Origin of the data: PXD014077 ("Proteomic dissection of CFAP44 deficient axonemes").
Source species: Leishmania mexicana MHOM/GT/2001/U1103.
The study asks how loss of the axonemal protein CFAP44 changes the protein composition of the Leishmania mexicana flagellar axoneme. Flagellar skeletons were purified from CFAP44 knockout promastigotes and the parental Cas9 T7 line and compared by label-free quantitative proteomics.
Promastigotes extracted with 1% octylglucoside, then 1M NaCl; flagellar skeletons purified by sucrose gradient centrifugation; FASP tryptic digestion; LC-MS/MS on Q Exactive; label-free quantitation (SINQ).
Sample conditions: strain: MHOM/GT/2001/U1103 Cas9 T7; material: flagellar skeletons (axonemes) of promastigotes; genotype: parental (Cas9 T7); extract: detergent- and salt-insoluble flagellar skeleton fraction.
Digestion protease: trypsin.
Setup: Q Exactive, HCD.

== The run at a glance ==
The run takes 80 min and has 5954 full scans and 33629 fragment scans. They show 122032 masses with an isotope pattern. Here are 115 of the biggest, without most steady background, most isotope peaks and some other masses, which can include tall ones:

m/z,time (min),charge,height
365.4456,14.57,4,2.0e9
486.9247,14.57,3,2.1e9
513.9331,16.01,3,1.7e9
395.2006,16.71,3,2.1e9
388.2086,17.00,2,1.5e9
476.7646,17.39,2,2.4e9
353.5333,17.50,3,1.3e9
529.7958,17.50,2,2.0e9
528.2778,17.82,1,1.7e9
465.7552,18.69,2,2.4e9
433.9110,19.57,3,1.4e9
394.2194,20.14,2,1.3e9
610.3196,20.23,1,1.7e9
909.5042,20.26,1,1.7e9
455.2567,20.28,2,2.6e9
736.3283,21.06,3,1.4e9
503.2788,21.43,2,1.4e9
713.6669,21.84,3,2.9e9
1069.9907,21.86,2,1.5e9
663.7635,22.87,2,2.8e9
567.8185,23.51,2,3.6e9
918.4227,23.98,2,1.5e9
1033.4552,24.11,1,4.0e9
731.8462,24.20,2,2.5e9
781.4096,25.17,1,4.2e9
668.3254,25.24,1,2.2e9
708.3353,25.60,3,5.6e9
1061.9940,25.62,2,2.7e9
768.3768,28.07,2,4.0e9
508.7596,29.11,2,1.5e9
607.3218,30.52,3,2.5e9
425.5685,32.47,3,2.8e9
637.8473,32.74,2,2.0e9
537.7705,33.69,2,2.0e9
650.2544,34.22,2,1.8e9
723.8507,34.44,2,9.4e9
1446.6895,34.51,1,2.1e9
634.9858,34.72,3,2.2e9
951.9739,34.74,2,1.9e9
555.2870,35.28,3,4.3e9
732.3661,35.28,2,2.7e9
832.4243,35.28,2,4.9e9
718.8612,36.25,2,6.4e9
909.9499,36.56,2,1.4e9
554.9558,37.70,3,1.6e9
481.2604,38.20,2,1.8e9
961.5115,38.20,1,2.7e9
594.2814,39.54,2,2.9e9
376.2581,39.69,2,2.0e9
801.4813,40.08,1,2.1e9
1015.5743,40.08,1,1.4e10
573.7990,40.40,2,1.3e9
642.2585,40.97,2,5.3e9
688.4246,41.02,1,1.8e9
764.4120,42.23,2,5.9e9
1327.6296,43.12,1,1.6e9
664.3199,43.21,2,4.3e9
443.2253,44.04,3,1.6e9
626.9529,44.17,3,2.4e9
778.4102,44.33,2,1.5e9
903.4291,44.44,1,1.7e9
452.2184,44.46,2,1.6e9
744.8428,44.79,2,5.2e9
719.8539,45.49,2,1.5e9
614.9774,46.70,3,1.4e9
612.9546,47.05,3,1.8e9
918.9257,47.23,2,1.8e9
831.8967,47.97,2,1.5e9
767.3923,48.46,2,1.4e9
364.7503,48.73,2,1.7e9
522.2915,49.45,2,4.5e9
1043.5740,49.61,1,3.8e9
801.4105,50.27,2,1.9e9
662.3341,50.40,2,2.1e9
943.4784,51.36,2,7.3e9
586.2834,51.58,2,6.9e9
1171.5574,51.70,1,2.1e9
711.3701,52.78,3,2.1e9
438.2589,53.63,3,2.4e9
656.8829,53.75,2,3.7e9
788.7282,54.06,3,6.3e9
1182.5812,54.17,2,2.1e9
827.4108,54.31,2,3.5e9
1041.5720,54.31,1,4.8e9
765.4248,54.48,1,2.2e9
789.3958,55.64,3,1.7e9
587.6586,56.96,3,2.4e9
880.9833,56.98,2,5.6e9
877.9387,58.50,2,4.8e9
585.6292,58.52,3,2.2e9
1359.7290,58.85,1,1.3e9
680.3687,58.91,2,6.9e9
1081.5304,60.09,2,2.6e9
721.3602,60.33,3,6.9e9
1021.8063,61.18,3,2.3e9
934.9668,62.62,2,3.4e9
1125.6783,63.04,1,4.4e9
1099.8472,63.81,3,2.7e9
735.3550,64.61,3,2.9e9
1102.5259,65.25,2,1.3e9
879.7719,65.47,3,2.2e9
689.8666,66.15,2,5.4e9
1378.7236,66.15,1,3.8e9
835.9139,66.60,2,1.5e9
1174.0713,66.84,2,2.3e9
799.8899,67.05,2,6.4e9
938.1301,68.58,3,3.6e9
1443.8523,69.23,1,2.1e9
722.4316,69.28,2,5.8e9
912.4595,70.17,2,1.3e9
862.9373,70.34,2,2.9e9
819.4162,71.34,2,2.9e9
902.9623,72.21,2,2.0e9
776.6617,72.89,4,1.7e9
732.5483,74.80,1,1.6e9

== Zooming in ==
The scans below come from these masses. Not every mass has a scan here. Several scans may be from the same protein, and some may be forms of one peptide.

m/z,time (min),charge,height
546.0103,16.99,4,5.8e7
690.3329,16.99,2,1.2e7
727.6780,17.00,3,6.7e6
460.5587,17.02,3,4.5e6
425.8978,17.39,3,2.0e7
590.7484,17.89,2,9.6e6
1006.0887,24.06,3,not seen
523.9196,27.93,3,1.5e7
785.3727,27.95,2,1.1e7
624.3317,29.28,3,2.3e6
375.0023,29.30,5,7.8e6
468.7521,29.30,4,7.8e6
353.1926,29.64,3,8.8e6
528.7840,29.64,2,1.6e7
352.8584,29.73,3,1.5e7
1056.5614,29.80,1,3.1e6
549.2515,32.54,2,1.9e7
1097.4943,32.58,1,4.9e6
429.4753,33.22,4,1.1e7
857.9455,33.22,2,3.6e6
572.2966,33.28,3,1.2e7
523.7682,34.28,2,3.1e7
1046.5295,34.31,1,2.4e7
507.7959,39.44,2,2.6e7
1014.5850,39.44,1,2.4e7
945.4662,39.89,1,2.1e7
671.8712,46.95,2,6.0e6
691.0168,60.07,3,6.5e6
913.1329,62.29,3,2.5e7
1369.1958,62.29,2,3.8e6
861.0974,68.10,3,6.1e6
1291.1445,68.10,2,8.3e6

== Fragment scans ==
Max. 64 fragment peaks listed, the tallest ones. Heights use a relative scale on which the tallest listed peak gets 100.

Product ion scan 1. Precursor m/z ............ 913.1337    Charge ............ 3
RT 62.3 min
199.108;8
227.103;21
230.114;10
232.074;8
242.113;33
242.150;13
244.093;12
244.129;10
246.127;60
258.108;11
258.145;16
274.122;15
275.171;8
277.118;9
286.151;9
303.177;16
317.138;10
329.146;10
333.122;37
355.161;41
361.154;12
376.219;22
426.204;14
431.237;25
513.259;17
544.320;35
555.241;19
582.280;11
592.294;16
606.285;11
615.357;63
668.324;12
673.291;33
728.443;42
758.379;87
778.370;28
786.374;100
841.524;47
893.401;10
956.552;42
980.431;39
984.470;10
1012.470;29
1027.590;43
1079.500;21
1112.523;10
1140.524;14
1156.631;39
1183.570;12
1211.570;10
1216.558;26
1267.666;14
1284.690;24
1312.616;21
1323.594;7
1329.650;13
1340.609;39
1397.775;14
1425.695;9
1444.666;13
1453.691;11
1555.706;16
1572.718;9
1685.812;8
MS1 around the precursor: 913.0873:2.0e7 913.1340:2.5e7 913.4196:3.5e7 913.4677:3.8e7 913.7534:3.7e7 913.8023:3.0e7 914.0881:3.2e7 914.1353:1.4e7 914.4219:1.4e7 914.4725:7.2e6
Top candidate: RC[+57.0215]PVC[+57.0215]IPEQAELQEADLLALQQR
Confidence: secure, 99%
From: Uncharacterized protein (LMXM_31_0380, E9B2F9)
Peak identities: 303.18 = y_2 | 431.24 = y_3 | 544.32 = y_4 | 615.36 = y_5 | 728.44 = y_6 | 841.52 = y_7 | 956.55 = y_8 | 1027.59 = y_9 | 1156.63 = y_10 | 1284.69 = y_11 | 1397.78 = y_12 | 317.14 = b_2 | 513.26 = b_4 | 673.29 = b_5 | 786.37 = b_6 | 1012.47 = b_8 | 1140.52 = b_9 | 1211.57 = b_10 | 606.29 = b_10^2 | 1340.61 = b_11 | 1453.69 = b_12 | 286.15 = y_2-NH3 | 1267.67 = y_11-NH3 | 758.38 = a_6 | 984.47 = a_8 | 1183.57 = a_10 | 1312.62 = a_11 | 1425.70 = a_12 | 199.11 = int PE-CO | 227.10 = int PE | 230.11 = int EQ-CO | 242.15 = int LQ | 246.13 = int C[+57.0215]I-CO | 258.11 = int EQ | 274.12 = int C[+57.0215]I | 329.15 = int EQA | 355.16 = int PEQ | 555.24 = int PEQAE | 668.32 = int PEQAEL
Probably mixed in: TAC[+57.0215]LSNEEFIQDLHVSDWSETQK (3+, m/z 913.09): 275.17 = y_2 | 333.12 = b_3 | 376.22 = y_3 | 592.29 = y_5 | 778.37 = y_6 | 893.40 = y_7 | 980.43 = y_8 | 1079.50 = y_9 | 1216.56 = y_10 | 1329.65 = y_11 | 1444.67 = y_12 | 1572.72 = y_13 | 1685.81 = y_14

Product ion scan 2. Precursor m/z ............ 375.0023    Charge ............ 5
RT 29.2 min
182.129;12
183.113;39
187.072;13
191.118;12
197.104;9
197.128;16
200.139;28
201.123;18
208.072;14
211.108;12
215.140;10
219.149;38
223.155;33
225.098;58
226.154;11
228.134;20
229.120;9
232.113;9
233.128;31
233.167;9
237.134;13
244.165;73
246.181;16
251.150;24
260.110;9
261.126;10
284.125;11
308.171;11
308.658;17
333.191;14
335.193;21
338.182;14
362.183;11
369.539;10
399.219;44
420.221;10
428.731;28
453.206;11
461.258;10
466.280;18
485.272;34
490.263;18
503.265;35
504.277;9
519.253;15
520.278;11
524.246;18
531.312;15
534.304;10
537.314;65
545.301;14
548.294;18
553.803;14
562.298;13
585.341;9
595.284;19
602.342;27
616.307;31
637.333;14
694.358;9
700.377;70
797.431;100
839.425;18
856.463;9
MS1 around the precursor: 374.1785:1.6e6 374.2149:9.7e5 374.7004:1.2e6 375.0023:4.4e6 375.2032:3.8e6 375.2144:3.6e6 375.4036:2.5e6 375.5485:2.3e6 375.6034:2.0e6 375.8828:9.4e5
Top candidate: ASHIDAAVHIGPHSFRR
Confidence: probable, 90%
From: Uncharacterized protein (LMXM_31_0380, E9B2F9)
Peak identities: 428.73 = y_7^2 | 485.27 = y_8^2 | 553.80 = y_9^2 | 369.54 = y_9^3 | 524.25 = b_5 | 595.28 = b_6 | 461.26 = y_3-NH3 | 548.29 = y_4-NH3 | 839.43 = y_7-NH3 | 420.22 = y_7-NH3^2

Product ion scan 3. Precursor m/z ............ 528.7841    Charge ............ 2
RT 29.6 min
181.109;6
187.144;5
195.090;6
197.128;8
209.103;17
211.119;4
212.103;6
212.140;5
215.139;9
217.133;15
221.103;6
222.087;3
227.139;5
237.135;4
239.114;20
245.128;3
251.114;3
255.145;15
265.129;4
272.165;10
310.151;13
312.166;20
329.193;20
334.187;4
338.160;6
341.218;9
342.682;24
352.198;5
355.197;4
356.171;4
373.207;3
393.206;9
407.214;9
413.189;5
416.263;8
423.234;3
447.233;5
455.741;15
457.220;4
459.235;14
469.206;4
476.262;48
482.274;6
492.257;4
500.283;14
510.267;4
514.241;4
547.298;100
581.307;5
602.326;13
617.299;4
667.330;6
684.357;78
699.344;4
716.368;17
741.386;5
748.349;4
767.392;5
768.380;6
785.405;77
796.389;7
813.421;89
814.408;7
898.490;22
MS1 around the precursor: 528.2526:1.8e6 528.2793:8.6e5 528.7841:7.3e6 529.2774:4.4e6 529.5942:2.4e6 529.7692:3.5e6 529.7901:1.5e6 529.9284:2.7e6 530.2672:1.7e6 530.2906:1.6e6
Top candidate: SALTHAFGPR
Confidence: secure, 99%
From: Uncharacterized protein (LMXM_31_0380, E9B2F9)
Peak identities: 329.19 = y_3 | 476.26 = y_4 | 547.30 = y_5 | 684.36 = y_6 | 342.68 = y_6^2 | 898.49 = y_8 | 373.21 = b_4 | 510.27 = b_5 | 581.31 = b_6 | 255.15 = y_2-NH3 | 312.17 = y_3-NH3 | 459.24 = y_4-NH3 | 667.33 = y_6-NH3 | 768.38 = y_7-NH3 | 355.20 = b_4-H2O | 492.26 = b_5-H2O | 482.27 = a_5 | 181.11 = int HA-CO | 187.14 = int LT-CO | 197.13 = int LT-H2O | 209.10 = int HA | 211.12 = int TH-CO | 215.14 = int LT | 221.10 = int TH-H2O | 239.11 = int TH | 310.15 = int THA | 334.19 = int LTH-H2O | 352.20 = int LTH | 356.17 = int HAF | 423.23 = int ALTH | 457.22 = int THAF
Probably mixed in: FPPNGEAVAR (2+, m/z 529.28): 245.13 = b_2 | 416.26 = y_4 | 602.33 = y_6 | 716.37 = y_7 | 813.42 = y_8

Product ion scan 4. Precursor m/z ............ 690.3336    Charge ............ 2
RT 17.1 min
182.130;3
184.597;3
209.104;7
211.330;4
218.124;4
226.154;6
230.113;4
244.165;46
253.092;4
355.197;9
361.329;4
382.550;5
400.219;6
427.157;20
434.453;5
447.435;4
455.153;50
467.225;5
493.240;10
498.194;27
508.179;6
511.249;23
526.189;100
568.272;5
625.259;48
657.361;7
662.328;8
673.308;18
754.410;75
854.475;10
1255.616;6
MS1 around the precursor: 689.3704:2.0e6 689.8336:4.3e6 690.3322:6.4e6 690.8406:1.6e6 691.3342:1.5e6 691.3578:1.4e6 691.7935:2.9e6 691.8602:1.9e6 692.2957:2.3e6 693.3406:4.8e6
Top candidate: DSDHAVPPSTQPK as its M+1 isotope
Confidence: probable, 90%
From: Uncharacterized protein (LMXM_31_0380, E9B2F9)
Peak identities: 244.17 = y_2 | 657.36 = y_6 | 754.41 = y_7 | 455.15 = b_4 | 526.19 = b_5 | 625.26 = b_6 | 226.15 = y_2-H2O | 355.20 = y_3-NH3 | 508.18 = b_5-H2O | 427.16 = a_4 | 498.19 = a_5 | 209.10 = int HA | 230.11 = int TQ | 253.09 = int DH | 511.25 = int PPSTQ

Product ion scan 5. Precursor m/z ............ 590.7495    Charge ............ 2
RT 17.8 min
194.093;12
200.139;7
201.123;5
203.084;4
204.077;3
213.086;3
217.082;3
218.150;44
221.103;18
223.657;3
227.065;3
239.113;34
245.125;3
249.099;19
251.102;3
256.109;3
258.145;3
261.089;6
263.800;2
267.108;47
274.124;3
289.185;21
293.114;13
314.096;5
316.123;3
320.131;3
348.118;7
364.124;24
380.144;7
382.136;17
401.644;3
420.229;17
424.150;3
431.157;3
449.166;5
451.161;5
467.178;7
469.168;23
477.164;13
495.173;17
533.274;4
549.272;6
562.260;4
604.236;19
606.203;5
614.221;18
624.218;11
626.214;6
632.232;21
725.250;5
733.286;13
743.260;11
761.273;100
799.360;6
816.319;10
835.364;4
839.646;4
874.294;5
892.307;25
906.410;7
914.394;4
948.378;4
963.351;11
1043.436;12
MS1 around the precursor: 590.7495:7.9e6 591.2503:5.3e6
Top candidate: HEDSYEMAAK
Confidence: secure, 99%
From: Dynein light chain (LMXM_16_0940, E9AQQ3)
Peak identities: 218.15 = y_2 | 289.19 = y_3 | 420.23 = y_4 | 549.27 = y_5 | 799.36 = y_7 | 914.39 = y_8 | 1043.44 = y_9 | 267.11 = b_2 | 382.14 = b_3 | 469.17 = b_4 | 632.23 = b_5 | 761.27 = b_6 | 892.31 = b_7 | 963.35 = b_8 | 200.14 = y_2-H2O | 201.12 = y_2-NH3 | 249.10 = b_2-H2O | 364.12 = b_3-H2O | 451.16 = b_4-H2O | 614.22 = b_5-H2O | 743.26 = b_6-H2O | 239.11 = a_2 | 604.24 = a_5 | 203.08 = int MA | 251.10 = int SY | 261.09 = int EM | 274.12 = int MAA | 293.11 = int YE | 380.14 = int SYE | 424.15 = int YEM | 495.17 = int EDSY

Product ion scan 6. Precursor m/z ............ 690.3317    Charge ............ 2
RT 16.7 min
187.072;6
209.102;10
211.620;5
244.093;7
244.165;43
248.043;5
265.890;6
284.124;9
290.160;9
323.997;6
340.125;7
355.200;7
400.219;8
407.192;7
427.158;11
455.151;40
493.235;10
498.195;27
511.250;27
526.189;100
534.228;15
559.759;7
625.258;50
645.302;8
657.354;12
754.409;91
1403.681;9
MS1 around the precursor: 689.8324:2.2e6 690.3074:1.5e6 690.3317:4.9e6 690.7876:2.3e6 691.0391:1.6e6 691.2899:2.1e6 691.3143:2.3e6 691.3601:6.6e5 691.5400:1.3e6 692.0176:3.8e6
Top candidate: DSDHAVPPSTQPK as its M+1 isotope
Confidence: probable, 90%
From: Uncharacterized protein (LMXM_31_0380, E9B2F9)
Peak identities: 244.17 = y_2 | 657.35 = y_6 | 754.41 = y_7 | 455.15 = b_4 | 526.19 = b_5 | 625.26 = b_6 | 355.20 = y_3-NH3 | 427.16 = a_4 | 498.20 = a_5 | 209.10 = int HA | 340.13 = int SDH | 511.25 = int PPSTQ

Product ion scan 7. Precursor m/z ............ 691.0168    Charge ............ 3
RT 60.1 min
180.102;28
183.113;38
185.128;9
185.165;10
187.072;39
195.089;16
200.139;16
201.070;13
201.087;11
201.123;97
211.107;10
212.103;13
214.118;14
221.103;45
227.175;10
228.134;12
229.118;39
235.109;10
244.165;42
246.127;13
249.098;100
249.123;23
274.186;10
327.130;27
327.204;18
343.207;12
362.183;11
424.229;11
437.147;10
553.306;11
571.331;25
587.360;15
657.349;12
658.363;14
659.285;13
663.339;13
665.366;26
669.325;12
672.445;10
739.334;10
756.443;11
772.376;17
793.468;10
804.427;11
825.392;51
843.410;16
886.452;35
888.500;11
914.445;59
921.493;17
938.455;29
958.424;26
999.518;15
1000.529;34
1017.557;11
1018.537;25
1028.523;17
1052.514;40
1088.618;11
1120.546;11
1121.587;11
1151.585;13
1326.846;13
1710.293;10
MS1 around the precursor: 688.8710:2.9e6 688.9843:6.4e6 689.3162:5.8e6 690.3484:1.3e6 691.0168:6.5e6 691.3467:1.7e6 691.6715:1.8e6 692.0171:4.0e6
Top candidate: no confident match

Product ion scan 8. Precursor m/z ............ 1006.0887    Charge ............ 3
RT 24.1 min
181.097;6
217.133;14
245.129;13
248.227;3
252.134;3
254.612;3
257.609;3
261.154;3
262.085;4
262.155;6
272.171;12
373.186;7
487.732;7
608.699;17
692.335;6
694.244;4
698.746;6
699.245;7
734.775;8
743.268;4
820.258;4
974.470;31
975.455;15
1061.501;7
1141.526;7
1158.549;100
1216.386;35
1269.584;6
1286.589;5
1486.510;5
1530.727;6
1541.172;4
Top candidate: C[+57.0215]TC[+57.0215]THC[+57.0215]HGSDPTAPFQPSPGQSSSQGAR as its M+1 isotope
Confidence: probable, 90%
From: Uncharacterized protein (LMXM_31_0380, E9B2F9)
Peak identities: 692.34 = y_7 | 974.47 = y_10 | 487.73 = y_10^2 | 1061.50 = y_11 | 1158.55 = y_12 | 1286.59 = y_13 | 1530.73 = y_15 | 262.09 = b_2 | 820.26 = b_6 | 1216.39 = b_10 | 608.70 = b_10^2 | 743.27 = b_13^2 | 1141.53 = y_12-NH3 | 1269.58 = y_13-NH3 | 698.75 = b_12-H2O^2 | 217.13 = int PF-CO | 245.13 = int PF | 373.19 = int PFQ | 699.25 = b_12-H2O^2 M+1

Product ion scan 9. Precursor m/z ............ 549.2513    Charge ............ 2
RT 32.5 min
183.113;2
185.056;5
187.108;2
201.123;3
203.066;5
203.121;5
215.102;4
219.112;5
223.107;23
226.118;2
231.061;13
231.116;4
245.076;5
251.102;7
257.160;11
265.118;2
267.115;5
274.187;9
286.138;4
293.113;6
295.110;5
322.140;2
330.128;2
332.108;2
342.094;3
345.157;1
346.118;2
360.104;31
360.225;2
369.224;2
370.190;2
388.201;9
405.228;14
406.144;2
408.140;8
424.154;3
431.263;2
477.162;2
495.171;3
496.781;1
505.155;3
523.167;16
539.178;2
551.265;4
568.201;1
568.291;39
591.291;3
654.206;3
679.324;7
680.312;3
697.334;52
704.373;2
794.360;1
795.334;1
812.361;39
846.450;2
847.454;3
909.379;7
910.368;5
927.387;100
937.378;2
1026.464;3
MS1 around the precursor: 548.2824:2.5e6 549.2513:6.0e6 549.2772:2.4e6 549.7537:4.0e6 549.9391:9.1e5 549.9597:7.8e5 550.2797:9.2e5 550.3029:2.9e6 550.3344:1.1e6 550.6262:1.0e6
Top candidate: AVDDEYMVR
Confidence: secure, 99%
From: Uncharacterized protein (LMXM_31_0380, E9B2F9)
Peak identities: 274.19 = y_2 | 405.23 = y_3 | 568.29 = y_4 | 697.33 = y_5 | 812.36 = y_6 | 927.39 = y_7 | 1026.46 = y_8 | 286.14 = b_3 | 257.16 = y_2-NH3 | 388.20 = y_3-NH3 | 551.27 = y_4-NH3 | 679.32 = y_5-H2O | 680.31 = y_5-NH3 | 795.33 = y_6-NH3 | 909.38 = y_7-H2O | 910.37 = y_7-NH3 | 187.11 = int VD-CO | 203.07 = int DD-CO | 203.12 = int MV-CO | 215.10 = int VD | 231.06 = int DD | 231.12 = int MV | 245.08 = int DE | 265.12 = int EY-CO | 267.12 = int YM-CO | 293.11 = int EY | 295.11 = int YM | 330.13 = int VDD | 342.09 = int DDE-H2O | 360.10 = int DDE | 406.14 = int EYM-H2O | 408.14 = int DEY | 424.15 = int EYM | 523.17 = int DDEY | 539.18 = int DEYM
Probably mixed in: SYAALC[+57.0215]ANVK (2+, m/z 548.78): 251.10 = b_2 | 322.14 = b_3 | 360.23 = y_3 | 431.26 = y_4 | 591.29 = y_5 | 704.37 = y_6 | 846.45 = y_8

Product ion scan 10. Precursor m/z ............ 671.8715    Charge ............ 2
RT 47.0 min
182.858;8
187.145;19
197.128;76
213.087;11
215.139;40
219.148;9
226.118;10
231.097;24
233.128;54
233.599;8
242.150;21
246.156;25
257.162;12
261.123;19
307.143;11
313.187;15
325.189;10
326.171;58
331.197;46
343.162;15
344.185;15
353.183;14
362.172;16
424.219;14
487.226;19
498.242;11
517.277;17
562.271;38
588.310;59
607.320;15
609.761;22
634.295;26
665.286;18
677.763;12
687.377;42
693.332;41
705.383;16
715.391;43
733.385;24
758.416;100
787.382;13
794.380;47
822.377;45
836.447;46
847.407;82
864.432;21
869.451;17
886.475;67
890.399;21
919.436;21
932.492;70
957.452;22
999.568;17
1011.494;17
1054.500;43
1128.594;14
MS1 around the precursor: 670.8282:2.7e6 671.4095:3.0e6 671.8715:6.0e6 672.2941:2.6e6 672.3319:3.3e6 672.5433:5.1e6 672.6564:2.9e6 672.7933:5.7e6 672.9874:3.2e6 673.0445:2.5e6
Top candidate: ITELQAVAAAEAR
Confidence: secure, 99%
From: Uncharacterized protein (LMXM_18_0520, E9ARI9)
Peak identities: 246.16 = y_2 | 517.28 = y_5 | 588.31 = y_6 | 687.38 = y_7 | 758.42 = y_8 | 886.48 = y_9 | 999.57 = y_10 | 1128.59 = y_11 | 215.14 = b_2 | 344.19 = b_3 | 869.45 = y_9-NH3 | 197.13 = b_2-H2O | 326.17 = b_3-H2O | 187.15 = a_2 | 242.15 = int AVA | 313.19 = int LQA | 343.16 = int AAAE

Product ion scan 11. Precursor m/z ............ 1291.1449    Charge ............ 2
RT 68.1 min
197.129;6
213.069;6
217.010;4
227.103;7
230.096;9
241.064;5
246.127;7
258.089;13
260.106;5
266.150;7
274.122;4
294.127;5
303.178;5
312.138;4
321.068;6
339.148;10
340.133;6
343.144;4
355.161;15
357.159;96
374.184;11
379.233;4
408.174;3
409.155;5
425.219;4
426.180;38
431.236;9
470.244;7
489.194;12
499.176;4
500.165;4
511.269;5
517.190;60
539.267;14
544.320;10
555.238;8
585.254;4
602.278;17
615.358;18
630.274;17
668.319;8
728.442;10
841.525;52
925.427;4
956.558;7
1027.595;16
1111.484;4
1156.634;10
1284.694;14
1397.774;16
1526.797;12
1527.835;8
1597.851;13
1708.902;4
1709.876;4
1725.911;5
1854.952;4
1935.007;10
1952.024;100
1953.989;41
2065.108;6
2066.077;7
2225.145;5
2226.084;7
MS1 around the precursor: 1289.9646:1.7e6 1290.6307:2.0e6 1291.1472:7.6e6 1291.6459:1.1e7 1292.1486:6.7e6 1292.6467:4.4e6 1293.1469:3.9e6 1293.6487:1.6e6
Relative to scan 1, this peptide measures about 156.10 Da lighter. Shared peaks include that scan's y_5, y_6, y_7, y_8, y_9, y_10, y_11 and y_12. Moved by the same mass: that scan's b_4 to 357.16 (b_3 here), b_5 to 517.19 (b_4 here), b_6 to 630.27 (b_5 here).
Top candidate: C[+57.0215]PVC[+57.0215]IPEQAELQEADLLALQQR
Confidence: secure, 99%
From: Uncharacterized protein (LMXM_31_0380, E9B2F9)
Peak identities: 303.18 = y_2 | 431.24 = y_3 | 544.32 = y_4 | 615.36 = y_5 | 728.44 = y_6 | 841.53 = y_7 | 956.56 = y_8 | 1027.60 = y_9 | 1156.63 = y_10 | 1284.69 = y_11 | 1397.77 = y_12 | 1597.85 = y_14 | 1725.91 = y_15 | 1854.95 = y_16 | 1952.02 = y_17 | 2065.11 = y_18 | 2225.15 = y_19 | 258.09 = b_2 | 357.16 = b_3 | 517.19 = b_4 | 630.27 = b_5 | 1708.90 = y_15-NH3 | 339.15 = b_3-H2O | 499.18 = b_4-H2O | 230.10 = a_2 | 489.19 = a_4 | 602.28 = a_5 | 197.13 = int PV | 227.10 = int PE | 246.13 = int C[+57.0215]I-CO | 260.11 = int VC[+57.0215] | 274.12 = int C[+57.0215]I | 355.16 = int PEQ | 470.24 = int PVC[+57.0215]I | 555.24 = int PEQAE

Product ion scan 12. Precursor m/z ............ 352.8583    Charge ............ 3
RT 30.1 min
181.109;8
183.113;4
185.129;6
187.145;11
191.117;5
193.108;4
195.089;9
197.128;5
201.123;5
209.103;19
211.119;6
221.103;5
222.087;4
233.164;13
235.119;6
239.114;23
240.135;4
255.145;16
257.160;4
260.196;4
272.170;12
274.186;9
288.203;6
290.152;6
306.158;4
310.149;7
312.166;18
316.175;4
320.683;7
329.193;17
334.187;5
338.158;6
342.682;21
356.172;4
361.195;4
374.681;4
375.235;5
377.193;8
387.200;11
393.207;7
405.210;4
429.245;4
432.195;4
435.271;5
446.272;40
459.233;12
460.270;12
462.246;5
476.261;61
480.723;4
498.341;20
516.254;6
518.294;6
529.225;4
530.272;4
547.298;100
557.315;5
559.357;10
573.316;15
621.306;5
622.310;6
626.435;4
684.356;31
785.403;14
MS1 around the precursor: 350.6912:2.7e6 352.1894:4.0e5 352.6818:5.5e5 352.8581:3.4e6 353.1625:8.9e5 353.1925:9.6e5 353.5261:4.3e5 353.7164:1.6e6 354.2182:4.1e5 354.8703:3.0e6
The same neutral mass as scan 3, in a different charge state and at about the same time. Recurring here: that scan's y_3, y_4, y_5, y_6 and y_6^2.
Top candidate: SALTHAFGPR
Confidence: secure, 99%
From: Uncharacterized protein (LMXM_31_0380, E9B2F9)
Peak identities: 272.17 = y_2 | 329.19 = y_3 | 476.26 = y_4 | 547.30 = y_5 | 684.36 = y_6 | 342.68 = y_6^2 | 255.15 = y_2-NH3 | 312.17 = y_3-NH3 | 459.23 = y_4-NH3 | 530.27 = y_5-NH3 | 181.11 = int HA-CO | 185.13 = int AL | 209.10 = int HA | 211.12 = int TH-CO | 221.10 = int TH-H2O | 239.11 = int TH | 310.15 = int THA | 356.17 = int HAF

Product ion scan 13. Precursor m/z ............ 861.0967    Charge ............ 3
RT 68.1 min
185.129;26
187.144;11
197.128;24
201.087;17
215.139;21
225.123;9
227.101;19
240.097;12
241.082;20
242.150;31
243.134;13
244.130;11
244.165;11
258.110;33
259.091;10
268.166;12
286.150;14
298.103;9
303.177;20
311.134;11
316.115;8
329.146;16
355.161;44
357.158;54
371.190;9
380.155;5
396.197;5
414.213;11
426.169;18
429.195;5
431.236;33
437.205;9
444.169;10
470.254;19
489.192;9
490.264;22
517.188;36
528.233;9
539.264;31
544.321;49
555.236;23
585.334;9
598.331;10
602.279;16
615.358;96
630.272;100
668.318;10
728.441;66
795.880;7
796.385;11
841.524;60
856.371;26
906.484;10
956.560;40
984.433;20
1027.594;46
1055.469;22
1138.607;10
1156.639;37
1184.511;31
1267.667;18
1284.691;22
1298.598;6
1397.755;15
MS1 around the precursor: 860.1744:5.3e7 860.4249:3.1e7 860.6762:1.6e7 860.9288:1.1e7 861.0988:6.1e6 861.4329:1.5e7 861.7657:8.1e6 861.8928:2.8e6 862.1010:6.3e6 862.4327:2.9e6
The same neutral mass as scan 11, at another charge and at about the same time. Shared peaks include that scan's y_5, y_6, y_7, y_8, y_9, y_10, y_11 and y_12.
Top candidate: C[+57.0215]PVC[+57.0215]IPEQAELQEADLLALQQR
Confidence: secure, 99%
From: Uncharacterized protein (LMXM_31_0380, E9B2F9)
Peak identities: 303.18 = y_2 | 431.24 = y_3 | 544.32 = y_4 | 615.36 = y_5 | 728.44 = y_6 | 841.52 = y_7 | 956.56 = y_8 | 1027.59 = y_9 | 1156.64 = y_10 | 1284.69 = y_11 | 1397.76 = y_12 | 357.16 = b_3 | 517.19 = b_4 | 630.27 = b_5 | 856.37 = b_7 | 984.43 = b_8 | 1055.47 = b_9 | 1184.51 = b_10 | 286.15 = y_2-NH3 | 414.21 = y_3-NH3 | 598.33 = y_5-NH3 | 1138.61 = y_10-H2O | 1267.67 = y_11-NH3 | 489.19 = a_4 | 602.28 = a_5 | 185.13 = int LA | 197.13 = int PV | 201.09 = int AE | 215.14 = int EL-CO | 225.12 = int EL-H2O | 227.10 = int PE | 240.10 = int EQ-H2O | 242.15 = int LQ | 243.13 = int EL | 258.11 = int EQ | 298.10 = int EAD-H2O | 311.13 = int EQA-H2O | 316.12 = int EAD | 329.15 = int EQA | 355.16 = int PEQ | 371.19 = int ELQ | 429.20 = int EADL

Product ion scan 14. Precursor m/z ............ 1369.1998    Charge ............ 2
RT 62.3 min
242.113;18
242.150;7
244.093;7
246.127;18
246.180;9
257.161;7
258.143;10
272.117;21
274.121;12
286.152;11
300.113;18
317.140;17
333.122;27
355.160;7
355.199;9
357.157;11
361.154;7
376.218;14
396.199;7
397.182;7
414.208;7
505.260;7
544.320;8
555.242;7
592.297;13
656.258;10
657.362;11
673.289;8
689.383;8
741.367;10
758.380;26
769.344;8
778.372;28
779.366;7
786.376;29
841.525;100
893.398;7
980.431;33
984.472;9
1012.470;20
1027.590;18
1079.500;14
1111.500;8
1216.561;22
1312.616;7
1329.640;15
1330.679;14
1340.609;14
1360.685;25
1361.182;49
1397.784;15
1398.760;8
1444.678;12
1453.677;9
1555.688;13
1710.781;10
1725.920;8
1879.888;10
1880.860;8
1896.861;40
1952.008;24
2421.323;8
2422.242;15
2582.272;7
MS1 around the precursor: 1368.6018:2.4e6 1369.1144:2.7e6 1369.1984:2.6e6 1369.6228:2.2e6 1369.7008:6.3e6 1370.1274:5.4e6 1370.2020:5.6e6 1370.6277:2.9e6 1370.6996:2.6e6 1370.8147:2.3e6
The same neutral mass as scan 1, at another charge and at about the same time. Shared peaks include that scan's b_5, b_6, b_8, b_11, y_4, y_7, y_9 and y_12.
Top candidate: RC[+57.0215]PVC[+57.0215]IPEQAELQEADLLALQQR
Confidence: probable, 90%
From: Uncharacterized protein (LMXM_31_0380, E9B2F9)
Peak identities: 544.32 = y_4 | 841.53 = y_7 | 1027.59 = y_9 | 1397.78 = y_12 | 1725.92 = y_15 | 1952.01 = y_17 | 317.14 = b_2 | 673.29 = b_5 | 786.38 = b_6 | 1012.47 = b_8 | 1340.61 = b_11 | 1710.78 = b_14 | 1896.86 = b_16 | 286.15 = y_2-NH3 | 414.21 = y_3-NH3 | 300.11 = b_2-NH3 | 656.26 = b_5-NH3 | 769.34 = b_6-NH3 | 758.38 = a_6 | 984.47 = a_8 | 1312.62 = a_11 | 1360.69 = parent-NH3^2 | 242.15 = int LQ | 246.13 = int C[+57.0215]I-CO | 274.12 = int C[+57.0215]I | 355.16 = int PEQ | 357.16 = int C[+57.0215]PV | 555.24 = int PEQAE | 1361.18 = parent-NH3^2 M+1

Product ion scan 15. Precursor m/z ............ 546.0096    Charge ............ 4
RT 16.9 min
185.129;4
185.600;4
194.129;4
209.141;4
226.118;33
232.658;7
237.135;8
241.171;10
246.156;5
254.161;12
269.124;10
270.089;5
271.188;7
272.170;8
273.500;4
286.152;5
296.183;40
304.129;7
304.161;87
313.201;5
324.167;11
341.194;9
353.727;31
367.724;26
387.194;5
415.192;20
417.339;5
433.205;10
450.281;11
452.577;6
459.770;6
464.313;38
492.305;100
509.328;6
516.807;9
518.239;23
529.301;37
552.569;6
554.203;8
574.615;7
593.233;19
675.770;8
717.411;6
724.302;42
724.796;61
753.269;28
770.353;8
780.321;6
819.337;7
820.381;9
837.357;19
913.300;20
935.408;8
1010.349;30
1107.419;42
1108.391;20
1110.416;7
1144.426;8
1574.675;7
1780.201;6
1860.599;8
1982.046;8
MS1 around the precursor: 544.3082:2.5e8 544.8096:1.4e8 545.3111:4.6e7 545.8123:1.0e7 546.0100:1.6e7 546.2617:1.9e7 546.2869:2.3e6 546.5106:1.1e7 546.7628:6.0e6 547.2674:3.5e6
Top candidate: RRPVPQPSRPPC[+57.0215]C[+57.0215]C[+57.0215]EER
Confidence: secure, 99%
From: Uncharacterized protein (LMXM_31_0380, E9B2F9)
Peak identities: 304.16 = y_2 | 433.21 = y_3 | 593.23 = y_4 | 753.27 = y_5 | 913.30 = y_6 | 1010.35 = y_7 | 1107.42 = y_8 | 554.20 = y_8^2 | 675.77 = y_10^2 | 724.30 = y_11^2 | 509.33 = b_4 | 367.72 = b_6^2 | 459.77 = b_8^2 | 286.15 = y_2-H2O | 415.19 = y_3-H2O | 296.18 = b_2-NH3 | 492.31 = b_4-NH3 | 717.41 = b_6-NH3 | 529.30 = b_9-NH3^2 | 226.12 = int PQ | 254.16 = int RP | 341.19 = int PSR | 450.28 = int RPVP

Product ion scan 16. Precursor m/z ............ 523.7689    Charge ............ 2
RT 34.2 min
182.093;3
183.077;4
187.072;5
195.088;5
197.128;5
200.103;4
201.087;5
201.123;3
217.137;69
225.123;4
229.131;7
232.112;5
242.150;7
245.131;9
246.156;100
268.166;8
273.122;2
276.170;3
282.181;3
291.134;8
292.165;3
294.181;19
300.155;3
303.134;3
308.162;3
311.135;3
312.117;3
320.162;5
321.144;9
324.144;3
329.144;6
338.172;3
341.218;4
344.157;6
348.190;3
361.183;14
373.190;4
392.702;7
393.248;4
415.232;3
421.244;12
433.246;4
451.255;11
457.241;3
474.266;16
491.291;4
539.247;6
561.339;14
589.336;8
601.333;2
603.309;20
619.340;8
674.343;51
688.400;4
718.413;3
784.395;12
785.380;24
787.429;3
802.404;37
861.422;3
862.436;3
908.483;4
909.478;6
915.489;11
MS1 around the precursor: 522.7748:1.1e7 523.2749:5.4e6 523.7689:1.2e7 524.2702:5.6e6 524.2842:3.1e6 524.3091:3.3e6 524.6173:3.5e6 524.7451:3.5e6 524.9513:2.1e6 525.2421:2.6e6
Top candidate: MLQAELDAR
Confidence: secure, 99%
From: Uncharacterized protein (LMXM_31_0380, E9B2F9)
Peak identities: 246.16 = y_2 | 361.18 = y_3 | 474.27 = y_4 | 603.31 = y_5 | 674.34 = y_6 | 802.40 = y_7 | 915.49 = y_8 | 245.13 = b_2 | 373.19 = b_3 | 229.13 = y_2-NH3 | 344.16 = y_3-NH3 | 457.24 = y_4-NH3 | 784.40 = y_7-H2O | 785.38 = y_7-NH3 | 392.70 = y_7-H2O^2 | 217.14 = a_2 | 183.08 = int AE-H2O | 187.07 = int DA | 200.10 = int QA | 201.09 = int AE | 242.15 = int LQ | 300.16 = int LDA | 311.14 = int QAE-H2O | 329.14 = int QAE

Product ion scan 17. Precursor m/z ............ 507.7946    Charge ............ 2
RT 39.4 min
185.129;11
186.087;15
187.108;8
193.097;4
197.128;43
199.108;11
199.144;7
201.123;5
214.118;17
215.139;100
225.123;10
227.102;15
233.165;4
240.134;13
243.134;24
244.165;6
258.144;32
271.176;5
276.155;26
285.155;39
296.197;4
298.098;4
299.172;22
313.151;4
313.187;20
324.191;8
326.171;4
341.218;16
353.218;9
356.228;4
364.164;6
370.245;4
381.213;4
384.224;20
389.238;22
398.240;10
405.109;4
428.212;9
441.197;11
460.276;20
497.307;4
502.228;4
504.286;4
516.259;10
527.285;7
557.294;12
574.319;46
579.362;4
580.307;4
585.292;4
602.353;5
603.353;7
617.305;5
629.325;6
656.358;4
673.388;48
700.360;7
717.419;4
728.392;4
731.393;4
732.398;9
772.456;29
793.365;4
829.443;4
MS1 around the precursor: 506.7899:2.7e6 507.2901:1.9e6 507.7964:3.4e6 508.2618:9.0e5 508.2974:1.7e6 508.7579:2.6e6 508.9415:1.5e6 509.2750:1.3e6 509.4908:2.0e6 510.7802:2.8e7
Top candidate: EIVVNALEK
Confidence: secure, 99%
From: Dynein light chain (LMXM_16_0940, E9AQQ3)
Peak identities: 276.16 = y_2 | 389.24 = y_3 | 460.28 = y_4 | 574.32 = y_5 | 673.39 = y_6 | 772.46 = y_7 | 243.13 = b_2 | 258.14 = y_2-H2O | 557.29 = y_5-NH3 | 656.36 = y_6-NH3 | 225.12 = b_2-H2O | 324.19 = b_3-H2O | 215.14 = a_2 | 185.13 = int AL | 186.09 = int NA | 199.14 = int VV | 214.12 = int VN | 285.16 = int VNA | 299.17 = int NAL | 313.19 = int VVN | 384.22 = int VVNA | 398.24 = int VNAL | 428.21 = int NALE

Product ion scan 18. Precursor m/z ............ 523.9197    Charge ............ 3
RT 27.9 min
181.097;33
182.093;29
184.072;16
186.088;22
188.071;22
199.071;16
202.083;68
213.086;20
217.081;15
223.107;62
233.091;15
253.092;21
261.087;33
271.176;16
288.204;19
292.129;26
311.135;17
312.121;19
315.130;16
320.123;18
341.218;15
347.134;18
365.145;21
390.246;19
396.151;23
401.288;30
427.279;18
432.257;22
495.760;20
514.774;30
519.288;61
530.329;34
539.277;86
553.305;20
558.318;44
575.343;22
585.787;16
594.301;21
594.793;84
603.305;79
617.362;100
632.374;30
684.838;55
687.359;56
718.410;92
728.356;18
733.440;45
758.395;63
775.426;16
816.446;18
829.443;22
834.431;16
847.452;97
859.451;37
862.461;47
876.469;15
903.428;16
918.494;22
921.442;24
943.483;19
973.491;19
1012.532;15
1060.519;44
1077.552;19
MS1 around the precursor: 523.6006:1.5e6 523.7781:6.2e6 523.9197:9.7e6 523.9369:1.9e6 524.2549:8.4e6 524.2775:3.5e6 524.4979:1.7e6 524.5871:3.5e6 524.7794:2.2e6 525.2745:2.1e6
Top candidate: NSYQSNTAEMLRR
Confidence: secure, 99%
From: Uncharacterized protein (LMXM_31_0380, E9B2F9)
Peak identities: 575.34 = y_4 | 775.43 = y_6 | 876.47 = y_7 | 495.76 = y_8^2 | 1077.55 = y_9 | 539.28 = y_9^2 | 603.31 = y_10^2 | 684.84 = y_11^2 | 728.36 = y_12^2 | 202.08 = b_2 | 365.15 = b_3 | 427.28 = y_3-NH3 | 558.32 = y_4-NH3 | 687.36 = y_5-NH3 | 758.40 = y_6-NH3 | 859.45 = y_7-NH3 | 973.49 = y_8-NH3 | 1060.52 = y_9-NH3 | 594.30 = y_10-H2O^2 | 594.79 = y_10-NH3^2 | 184.07 = b_2-H2O | 347.13 = b_3-H2O | 292.13 = int YQ

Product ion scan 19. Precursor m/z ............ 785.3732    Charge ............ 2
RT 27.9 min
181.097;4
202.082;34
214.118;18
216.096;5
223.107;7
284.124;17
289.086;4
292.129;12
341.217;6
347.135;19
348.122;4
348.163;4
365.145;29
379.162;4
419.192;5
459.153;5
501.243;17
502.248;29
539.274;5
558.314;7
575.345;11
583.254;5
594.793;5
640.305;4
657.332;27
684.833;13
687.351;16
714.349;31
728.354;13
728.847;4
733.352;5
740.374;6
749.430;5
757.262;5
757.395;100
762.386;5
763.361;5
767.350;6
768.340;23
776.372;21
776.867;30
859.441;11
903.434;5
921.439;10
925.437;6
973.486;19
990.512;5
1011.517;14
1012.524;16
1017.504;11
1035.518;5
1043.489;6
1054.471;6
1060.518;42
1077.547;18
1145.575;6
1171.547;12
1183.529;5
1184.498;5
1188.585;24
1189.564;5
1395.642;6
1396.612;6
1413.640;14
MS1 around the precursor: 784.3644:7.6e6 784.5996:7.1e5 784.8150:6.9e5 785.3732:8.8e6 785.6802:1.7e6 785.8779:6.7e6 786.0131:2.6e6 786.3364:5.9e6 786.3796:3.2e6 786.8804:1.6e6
Same neutral mass as scan 18, in a different charge state and at about the same time. The peaks in common include that scan's b_2, b_3, y_4, y_9, y_9^2, y_11^2 and y_12^2.
Top candidate: NSYQSNTAEMLRR
Confidence: secure, 99%
From: Uncharacterized protein (LMXM_31_0380, E9B2F9)
Peak identities: 575.35 = y_4 | 990.51 = y_8 | 1077.55 = y_9 | 539.27 = y_9^2 | 684.83 = y_11^2 | 728.35 = y_12^2 | 202.08 = b_2 | 365.15 = b_3 | 1395.64 = b_12 | 558.31 = y_4-NH3 | 687.35 = y_5-NH3 | 859.44 = y_7-NH3 | 973.49 = y_8-NH3 | 1060.52 = y_9-NH3 | 1188.59 = y_10-NH3 | 594.79 = y_10-NH3^2 | 347.14 = b_3-H2O | 348.12 = b_3-NH3 | 776.37 = parent-H2O^2 | 776.87 = parent-NH3^2 | 379.16 = int SYQ

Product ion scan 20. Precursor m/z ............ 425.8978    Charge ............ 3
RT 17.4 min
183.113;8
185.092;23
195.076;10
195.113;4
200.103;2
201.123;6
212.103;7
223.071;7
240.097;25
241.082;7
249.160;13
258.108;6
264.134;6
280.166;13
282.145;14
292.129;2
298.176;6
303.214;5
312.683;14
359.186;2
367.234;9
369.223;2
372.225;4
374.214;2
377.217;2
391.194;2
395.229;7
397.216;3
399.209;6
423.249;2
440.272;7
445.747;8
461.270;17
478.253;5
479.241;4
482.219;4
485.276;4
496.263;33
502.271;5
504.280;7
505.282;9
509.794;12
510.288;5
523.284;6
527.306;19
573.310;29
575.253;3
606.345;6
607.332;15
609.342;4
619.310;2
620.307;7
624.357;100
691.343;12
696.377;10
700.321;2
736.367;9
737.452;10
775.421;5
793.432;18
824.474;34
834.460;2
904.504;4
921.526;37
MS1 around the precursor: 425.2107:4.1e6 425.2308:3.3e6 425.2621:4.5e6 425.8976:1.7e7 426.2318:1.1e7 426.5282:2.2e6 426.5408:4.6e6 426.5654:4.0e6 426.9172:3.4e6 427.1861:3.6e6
Top candidate: EQPPSLPSHRK
Confidence: secure, 99%
From: Uncharacterized protein (LMXM_31_0380, E9B2F9)
Peak identities: 303.21 = y_2 | 440.27 = y_3 | 527.31 = y_4 | 624.36 = y_5 | 312.68 = y_5^2 | 737.45 = y_6 | 369.22 = y_6^2 | 824.47 = y_7 | 921.53 = y_8 | 461.27 = y_8^2 | 509.79 = y_9^2 | 258.11 = b_2 | 423.25 = y_3-NH3 | 606.35 = y_5-H2O | 607.33 = y_5-NH3 | 904.50 = y_8-NH3 | 240.10 = b_2-H2O | 241.08 = b_2-NH3 | 183.11 = int SL-H2O | 185.09 = int PS | 195.11 = int PP | 201.12 = int SL | 264.13 = int PPS-H2O | 280.17 = int PSL-H2O | 282.15 = int PPS | 298.18 = int PSL | 395.23 = int PPSL | 478.25 = int PSHR

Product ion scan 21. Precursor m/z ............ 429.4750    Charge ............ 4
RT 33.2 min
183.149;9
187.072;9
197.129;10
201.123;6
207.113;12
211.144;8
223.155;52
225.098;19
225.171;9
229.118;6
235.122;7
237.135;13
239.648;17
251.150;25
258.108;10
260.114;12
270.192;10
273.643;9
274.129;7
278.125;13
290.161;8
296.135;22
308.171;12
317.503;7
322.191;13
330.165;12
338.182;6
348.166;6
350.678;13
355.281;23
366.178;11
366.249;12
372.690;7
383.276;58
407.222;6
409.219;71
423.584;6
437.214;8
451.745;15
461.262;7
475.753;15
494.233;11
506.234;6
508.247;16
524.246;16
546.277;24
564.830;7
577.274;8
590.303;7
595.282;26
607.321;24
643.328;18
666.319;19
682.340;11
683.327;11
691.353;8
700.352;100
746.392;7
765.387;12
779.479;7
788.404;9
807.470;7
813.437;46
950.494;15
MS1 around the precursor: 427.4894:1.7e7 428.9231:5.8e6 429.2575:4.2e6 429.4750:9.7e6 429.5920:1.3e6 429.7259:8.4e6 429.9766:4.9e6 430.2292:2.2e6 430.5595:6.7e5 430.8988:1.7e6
Compared with scan 2, this peptide measures about 156.10 Da lighter. Shared peaks include that scan's b_5 and b_6. Moved by the same mass, divided by the ion's charge: scan 2's y_7^2 to 350.68 (y_6^2 here), y_8^2 to 407.22 (y_7^2 here), y_9^2 to 475.75 (y_8^2 here), y_9^3 to 317.50 (y_8^3 here).
Top candidate: ASHIDAAVHIGPHSFR
Confidence: secure, 99%
From: Uncharacterized protein (LMXM_31_0380, E9B2F9)
Peak identities: 546.28 = y_4 | 273.64 = y_4^2 | 643.33 = y_5 | 700.35 = y_6 | 350.68 = y_6^2 | 813.44 = y_7 | 407.22 = y_7^2 | 950.49 = y_8 | 475.75 = y_8^2 | 317.50 = y_8^3 | 296.14 = b_3 | 409.22 = b_4 | 524.25 = b_5 | 595.28 = b_6 | 666.32 = b_7 | 765.39 = b_8 | 682.34 = y_6-H2O | 683.33 = y_6-NH3 | 278.13 = b_3-H2O | 506.23 = b_5-H2O | 577.27 = b_6-H2O | 187.07 = int DA | 201.12 = int ID-CO | 223.16 = int HI-CO | 225.10 = int SH | 229.12 = int ID | 237.14 = int VH | 251.15 = int HI | 258.11 = int DAA | 308.17 = int AVH | 338.18 = int SHI | 366.18 = int HID | 437.21 = int HIDA

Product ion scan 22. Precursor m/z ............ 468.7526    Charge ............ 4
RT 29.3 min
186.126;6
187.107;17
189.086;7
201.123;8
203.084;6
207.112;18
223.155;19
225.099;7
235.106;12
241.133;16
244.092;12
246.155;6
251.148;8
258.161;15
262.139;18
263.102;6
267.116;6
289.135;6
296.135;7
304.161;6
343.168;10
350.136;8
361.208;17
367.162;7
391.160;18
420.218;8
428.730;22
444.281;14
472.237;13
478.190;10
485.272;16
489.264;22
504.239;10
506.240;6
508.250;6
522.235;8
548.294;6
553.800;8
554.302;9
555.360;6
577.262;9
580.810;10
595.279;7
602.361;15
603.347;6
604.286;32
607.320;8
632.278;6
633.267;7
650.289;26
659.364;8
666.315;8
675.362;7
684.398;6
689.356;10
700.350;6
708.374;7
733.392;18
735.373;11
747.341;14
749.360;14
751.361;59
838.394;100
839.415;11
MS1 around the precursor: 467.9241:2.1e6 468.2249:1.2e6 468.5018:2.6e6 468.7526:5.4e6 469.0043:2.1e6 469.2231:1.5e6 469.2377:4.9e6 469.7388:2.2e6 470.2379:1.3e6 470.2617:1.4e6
Top candidate: ASHIDAAVHIGPHSFRR as its M+1 isotope
Confidence: probable, 90%
From: Uncharacterized protein (LMXM_31_0380, E9B2F9)
Peak identities: 428.73 = y_7^2 | 485.27 = y_8^2 | 553.80 = y_9^2 | 296.14 = b_3 | 595.28 = b_6 | 666.32 = b_7 | 548.29 = y_4-NH3 | 839.42 = y_7-NH3 | 420.22 = y_7-NH3^2 | 506.24 = b_5-H2O | 577.26 = b_6-H2O | 289.14 = b_6-H2O^2 | 554.30 = y_9^2 M+1

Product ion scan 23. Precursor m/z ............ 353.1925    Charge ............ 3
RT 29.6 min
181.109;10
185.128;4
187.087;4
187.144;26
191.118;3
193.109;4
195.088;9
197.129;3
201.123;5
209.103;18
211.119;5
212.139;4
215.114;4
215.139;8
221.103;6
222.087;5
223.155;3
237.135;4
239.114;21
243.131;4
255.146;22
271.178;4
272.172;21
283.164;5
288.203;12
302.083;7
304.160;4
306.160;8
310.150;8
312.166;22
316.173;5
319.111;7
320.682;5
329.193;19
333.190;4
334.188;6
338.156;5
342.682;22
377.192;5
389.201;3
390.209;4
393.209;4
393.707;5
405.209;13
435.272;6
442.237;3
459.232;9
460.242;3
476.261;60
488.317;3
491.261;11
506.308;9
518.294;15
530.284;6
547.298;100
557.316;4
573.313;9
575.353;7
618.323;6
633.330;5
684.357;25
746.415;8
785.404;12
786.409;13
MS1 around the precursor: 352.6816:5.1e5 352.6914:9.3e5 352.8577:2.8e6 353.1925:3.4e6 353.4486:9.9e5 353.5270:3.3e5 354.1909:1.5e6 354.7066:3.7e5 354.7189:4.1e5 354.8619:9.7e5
Top candidate: SALTHAFGPR as its M+1 isotope
Confidence: secure, 99%
From: Uncharacterized protein (LMXM_31_0380, E9B2F9)
Peak identities: 272.17 = y_2 | 329.19 = y_3 | 476.26 = y_4 | 547.30 = y_5 | 684.36 = y_6 | 342.68 = y_6^2 | 393.21 = y_7^2 | 255.15 = y_2-NH3 | 312.17 = y_3-NH3 | 459.23 = y_4-NH3 | 181.11 = int HA-CO | 185.13 = int AL | 187.14 = int LT-CO | 197.13 = int LT-H2O | 209.10 = int HA | 211.12 = int TH-CO | 215.14 = int LT | 221.10 = int TH-H2O | 239.11 = int TH | 310.15 = int THA | 393.71 = y_7^2 M+1

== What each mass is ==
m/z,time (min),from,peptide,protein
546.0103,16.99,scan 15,RRPVPQPSRPPC[+57.0215]C[+57.0215]C[+57.0215]EER,Uncharacterized protein (E9B2F9)
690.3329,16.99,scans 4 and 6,DSDHAVPPSTQPK as its M+1 isotope,Uncharacterized protein (E9B2F9)
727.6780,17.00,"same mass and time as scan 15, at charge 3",RRPVPQPSRPPC[+57.0215]C[+57.0215]C[+57.0215]EER,Uncharacterized protein (E9B2F9)
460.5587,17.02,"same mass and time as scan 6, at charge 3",DSDHAVPPSTQPK as its M+1 isotope,Uncharacterized protein (E9B2F9)
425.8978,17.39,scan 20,EQPPSLPSHRK,Uncharacterized protein (E9B2F9)
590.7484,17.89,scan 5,HEDSYEMAAK,Dynein light chain (E9AQQ3)
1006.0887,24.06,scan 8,C[+57.0215]TC[+57.0215]THC[+57.0215]HGSDPTAPFQPSPGQSSSQGAR as its M+1 isotope,Uncharacterized protein (E9B2F9)
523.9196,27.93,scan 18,NSYQSNTAEMLRR,Uncharacterized protein (E9B2F9)
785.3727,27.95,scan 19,NSYQSNTAEMLRR,Uncharacterized protein (E9B2F9)
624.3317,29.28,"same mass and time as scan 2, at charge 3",ASHIDAAVHIGPHSFRR,Uncharacterized protein (E9B2F9)
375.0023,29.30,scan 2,ASHIDAAVHIGPHSFRR,Uncharacterized protein (E9B2F9)
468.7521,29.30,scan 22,ASHIDAAVHIGPHSFRR as its M+1 isotope,Uncharacterized protein (E9B2F9)
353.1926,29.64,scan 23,SALTHAFGPR as its M+1 isotope,Uncharacterized protein (E9B2F9)
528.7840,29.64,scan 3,SALTHAFGPR,Uncharacterized protein (E9B2F9)
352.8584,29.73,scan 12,SALTHAFGPR,Uncharacterized protein (E9B2F9)
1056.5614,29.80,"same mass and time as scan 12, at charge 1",SALTHAFGPR,Uncharacterized protein (E9B2F9)
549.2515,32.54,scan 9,AVDDEYMVR,Uncharacterized protein (E9B2F9)
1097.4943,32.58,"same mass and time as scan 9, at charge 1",AVDDEYMVR,Uncharacterized protein (E9B2F9)
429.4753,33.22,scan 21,ASHIDAAVHIGPHSFR,Uncharacterized protein (E9B2F9)
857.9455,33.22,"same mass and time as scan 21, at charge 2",ASHIDAAVHIGPHSFR,Uncharacterized protein (E9B2F9)
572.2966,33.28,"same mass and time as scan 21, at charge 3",ASHIDAAVHIGPHSFR,Uncharacterized protein (E9B2F9)
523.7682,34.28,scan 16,MLQAELDAR,Uncharacterized protein (E9B2F9)
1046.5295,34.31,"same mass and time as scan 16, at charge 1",MLQAELDAR,Uncharacterized protein (E9B2F9)
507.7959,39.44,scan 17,EIVVNALEK,Dynein light chain (E9AQQ3)
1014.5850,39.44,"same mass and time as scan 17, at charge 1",EIVVNALEK,Dynein light chain (E9AQQ3)
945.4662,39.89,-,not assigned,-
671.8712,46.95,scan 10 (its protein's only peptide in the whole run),ITELQAVAAAEAR,Uncharacterized protein (E9ARI9) (rests on one peptide)
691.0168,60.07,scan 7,not assigned,-
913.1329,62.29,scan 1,RC[+57.0215]PVC[+57.0215]IPEQAELQEADLLALQQR,Uncharacterized protein (E9B2F9)
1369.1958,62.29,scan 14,RC[+57.0215]PVC[+57.0215]IPEQAELQEADLLALQQR,Uncharacterized protein (E9B2F9)
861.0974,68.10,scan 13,C[+57.0215]PVC[+57.0215]IPEQAELQEADLLALQQR,Uncharacterized protein (E9B2F9)
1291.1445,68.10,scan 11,C[+57.0215]PVC[+57.0215]IPEQAELQEADLLALQQR,Uncharacterized protein (E9B2F9)

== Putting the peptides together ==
- Scans 1, 2, 3, 4, 6, 8, 9, 11, 12, 13, 14, 15, 16, 18, 19, 20, 21, 22 and 23: 12 peptides of Uncharacterized protein (LMXM_31_0380, E9B2F9). These scans cover residues 17-61, 71-109, 122-131, 139-151, 160-168, 171-179 and 240-263 of its 516 residues.
- Scans 5 and 17: 2 peptides of Dynein light chain (LMXM_16_0940, E9AQQ3). These scans cover residues 44-62 of its 112 residues.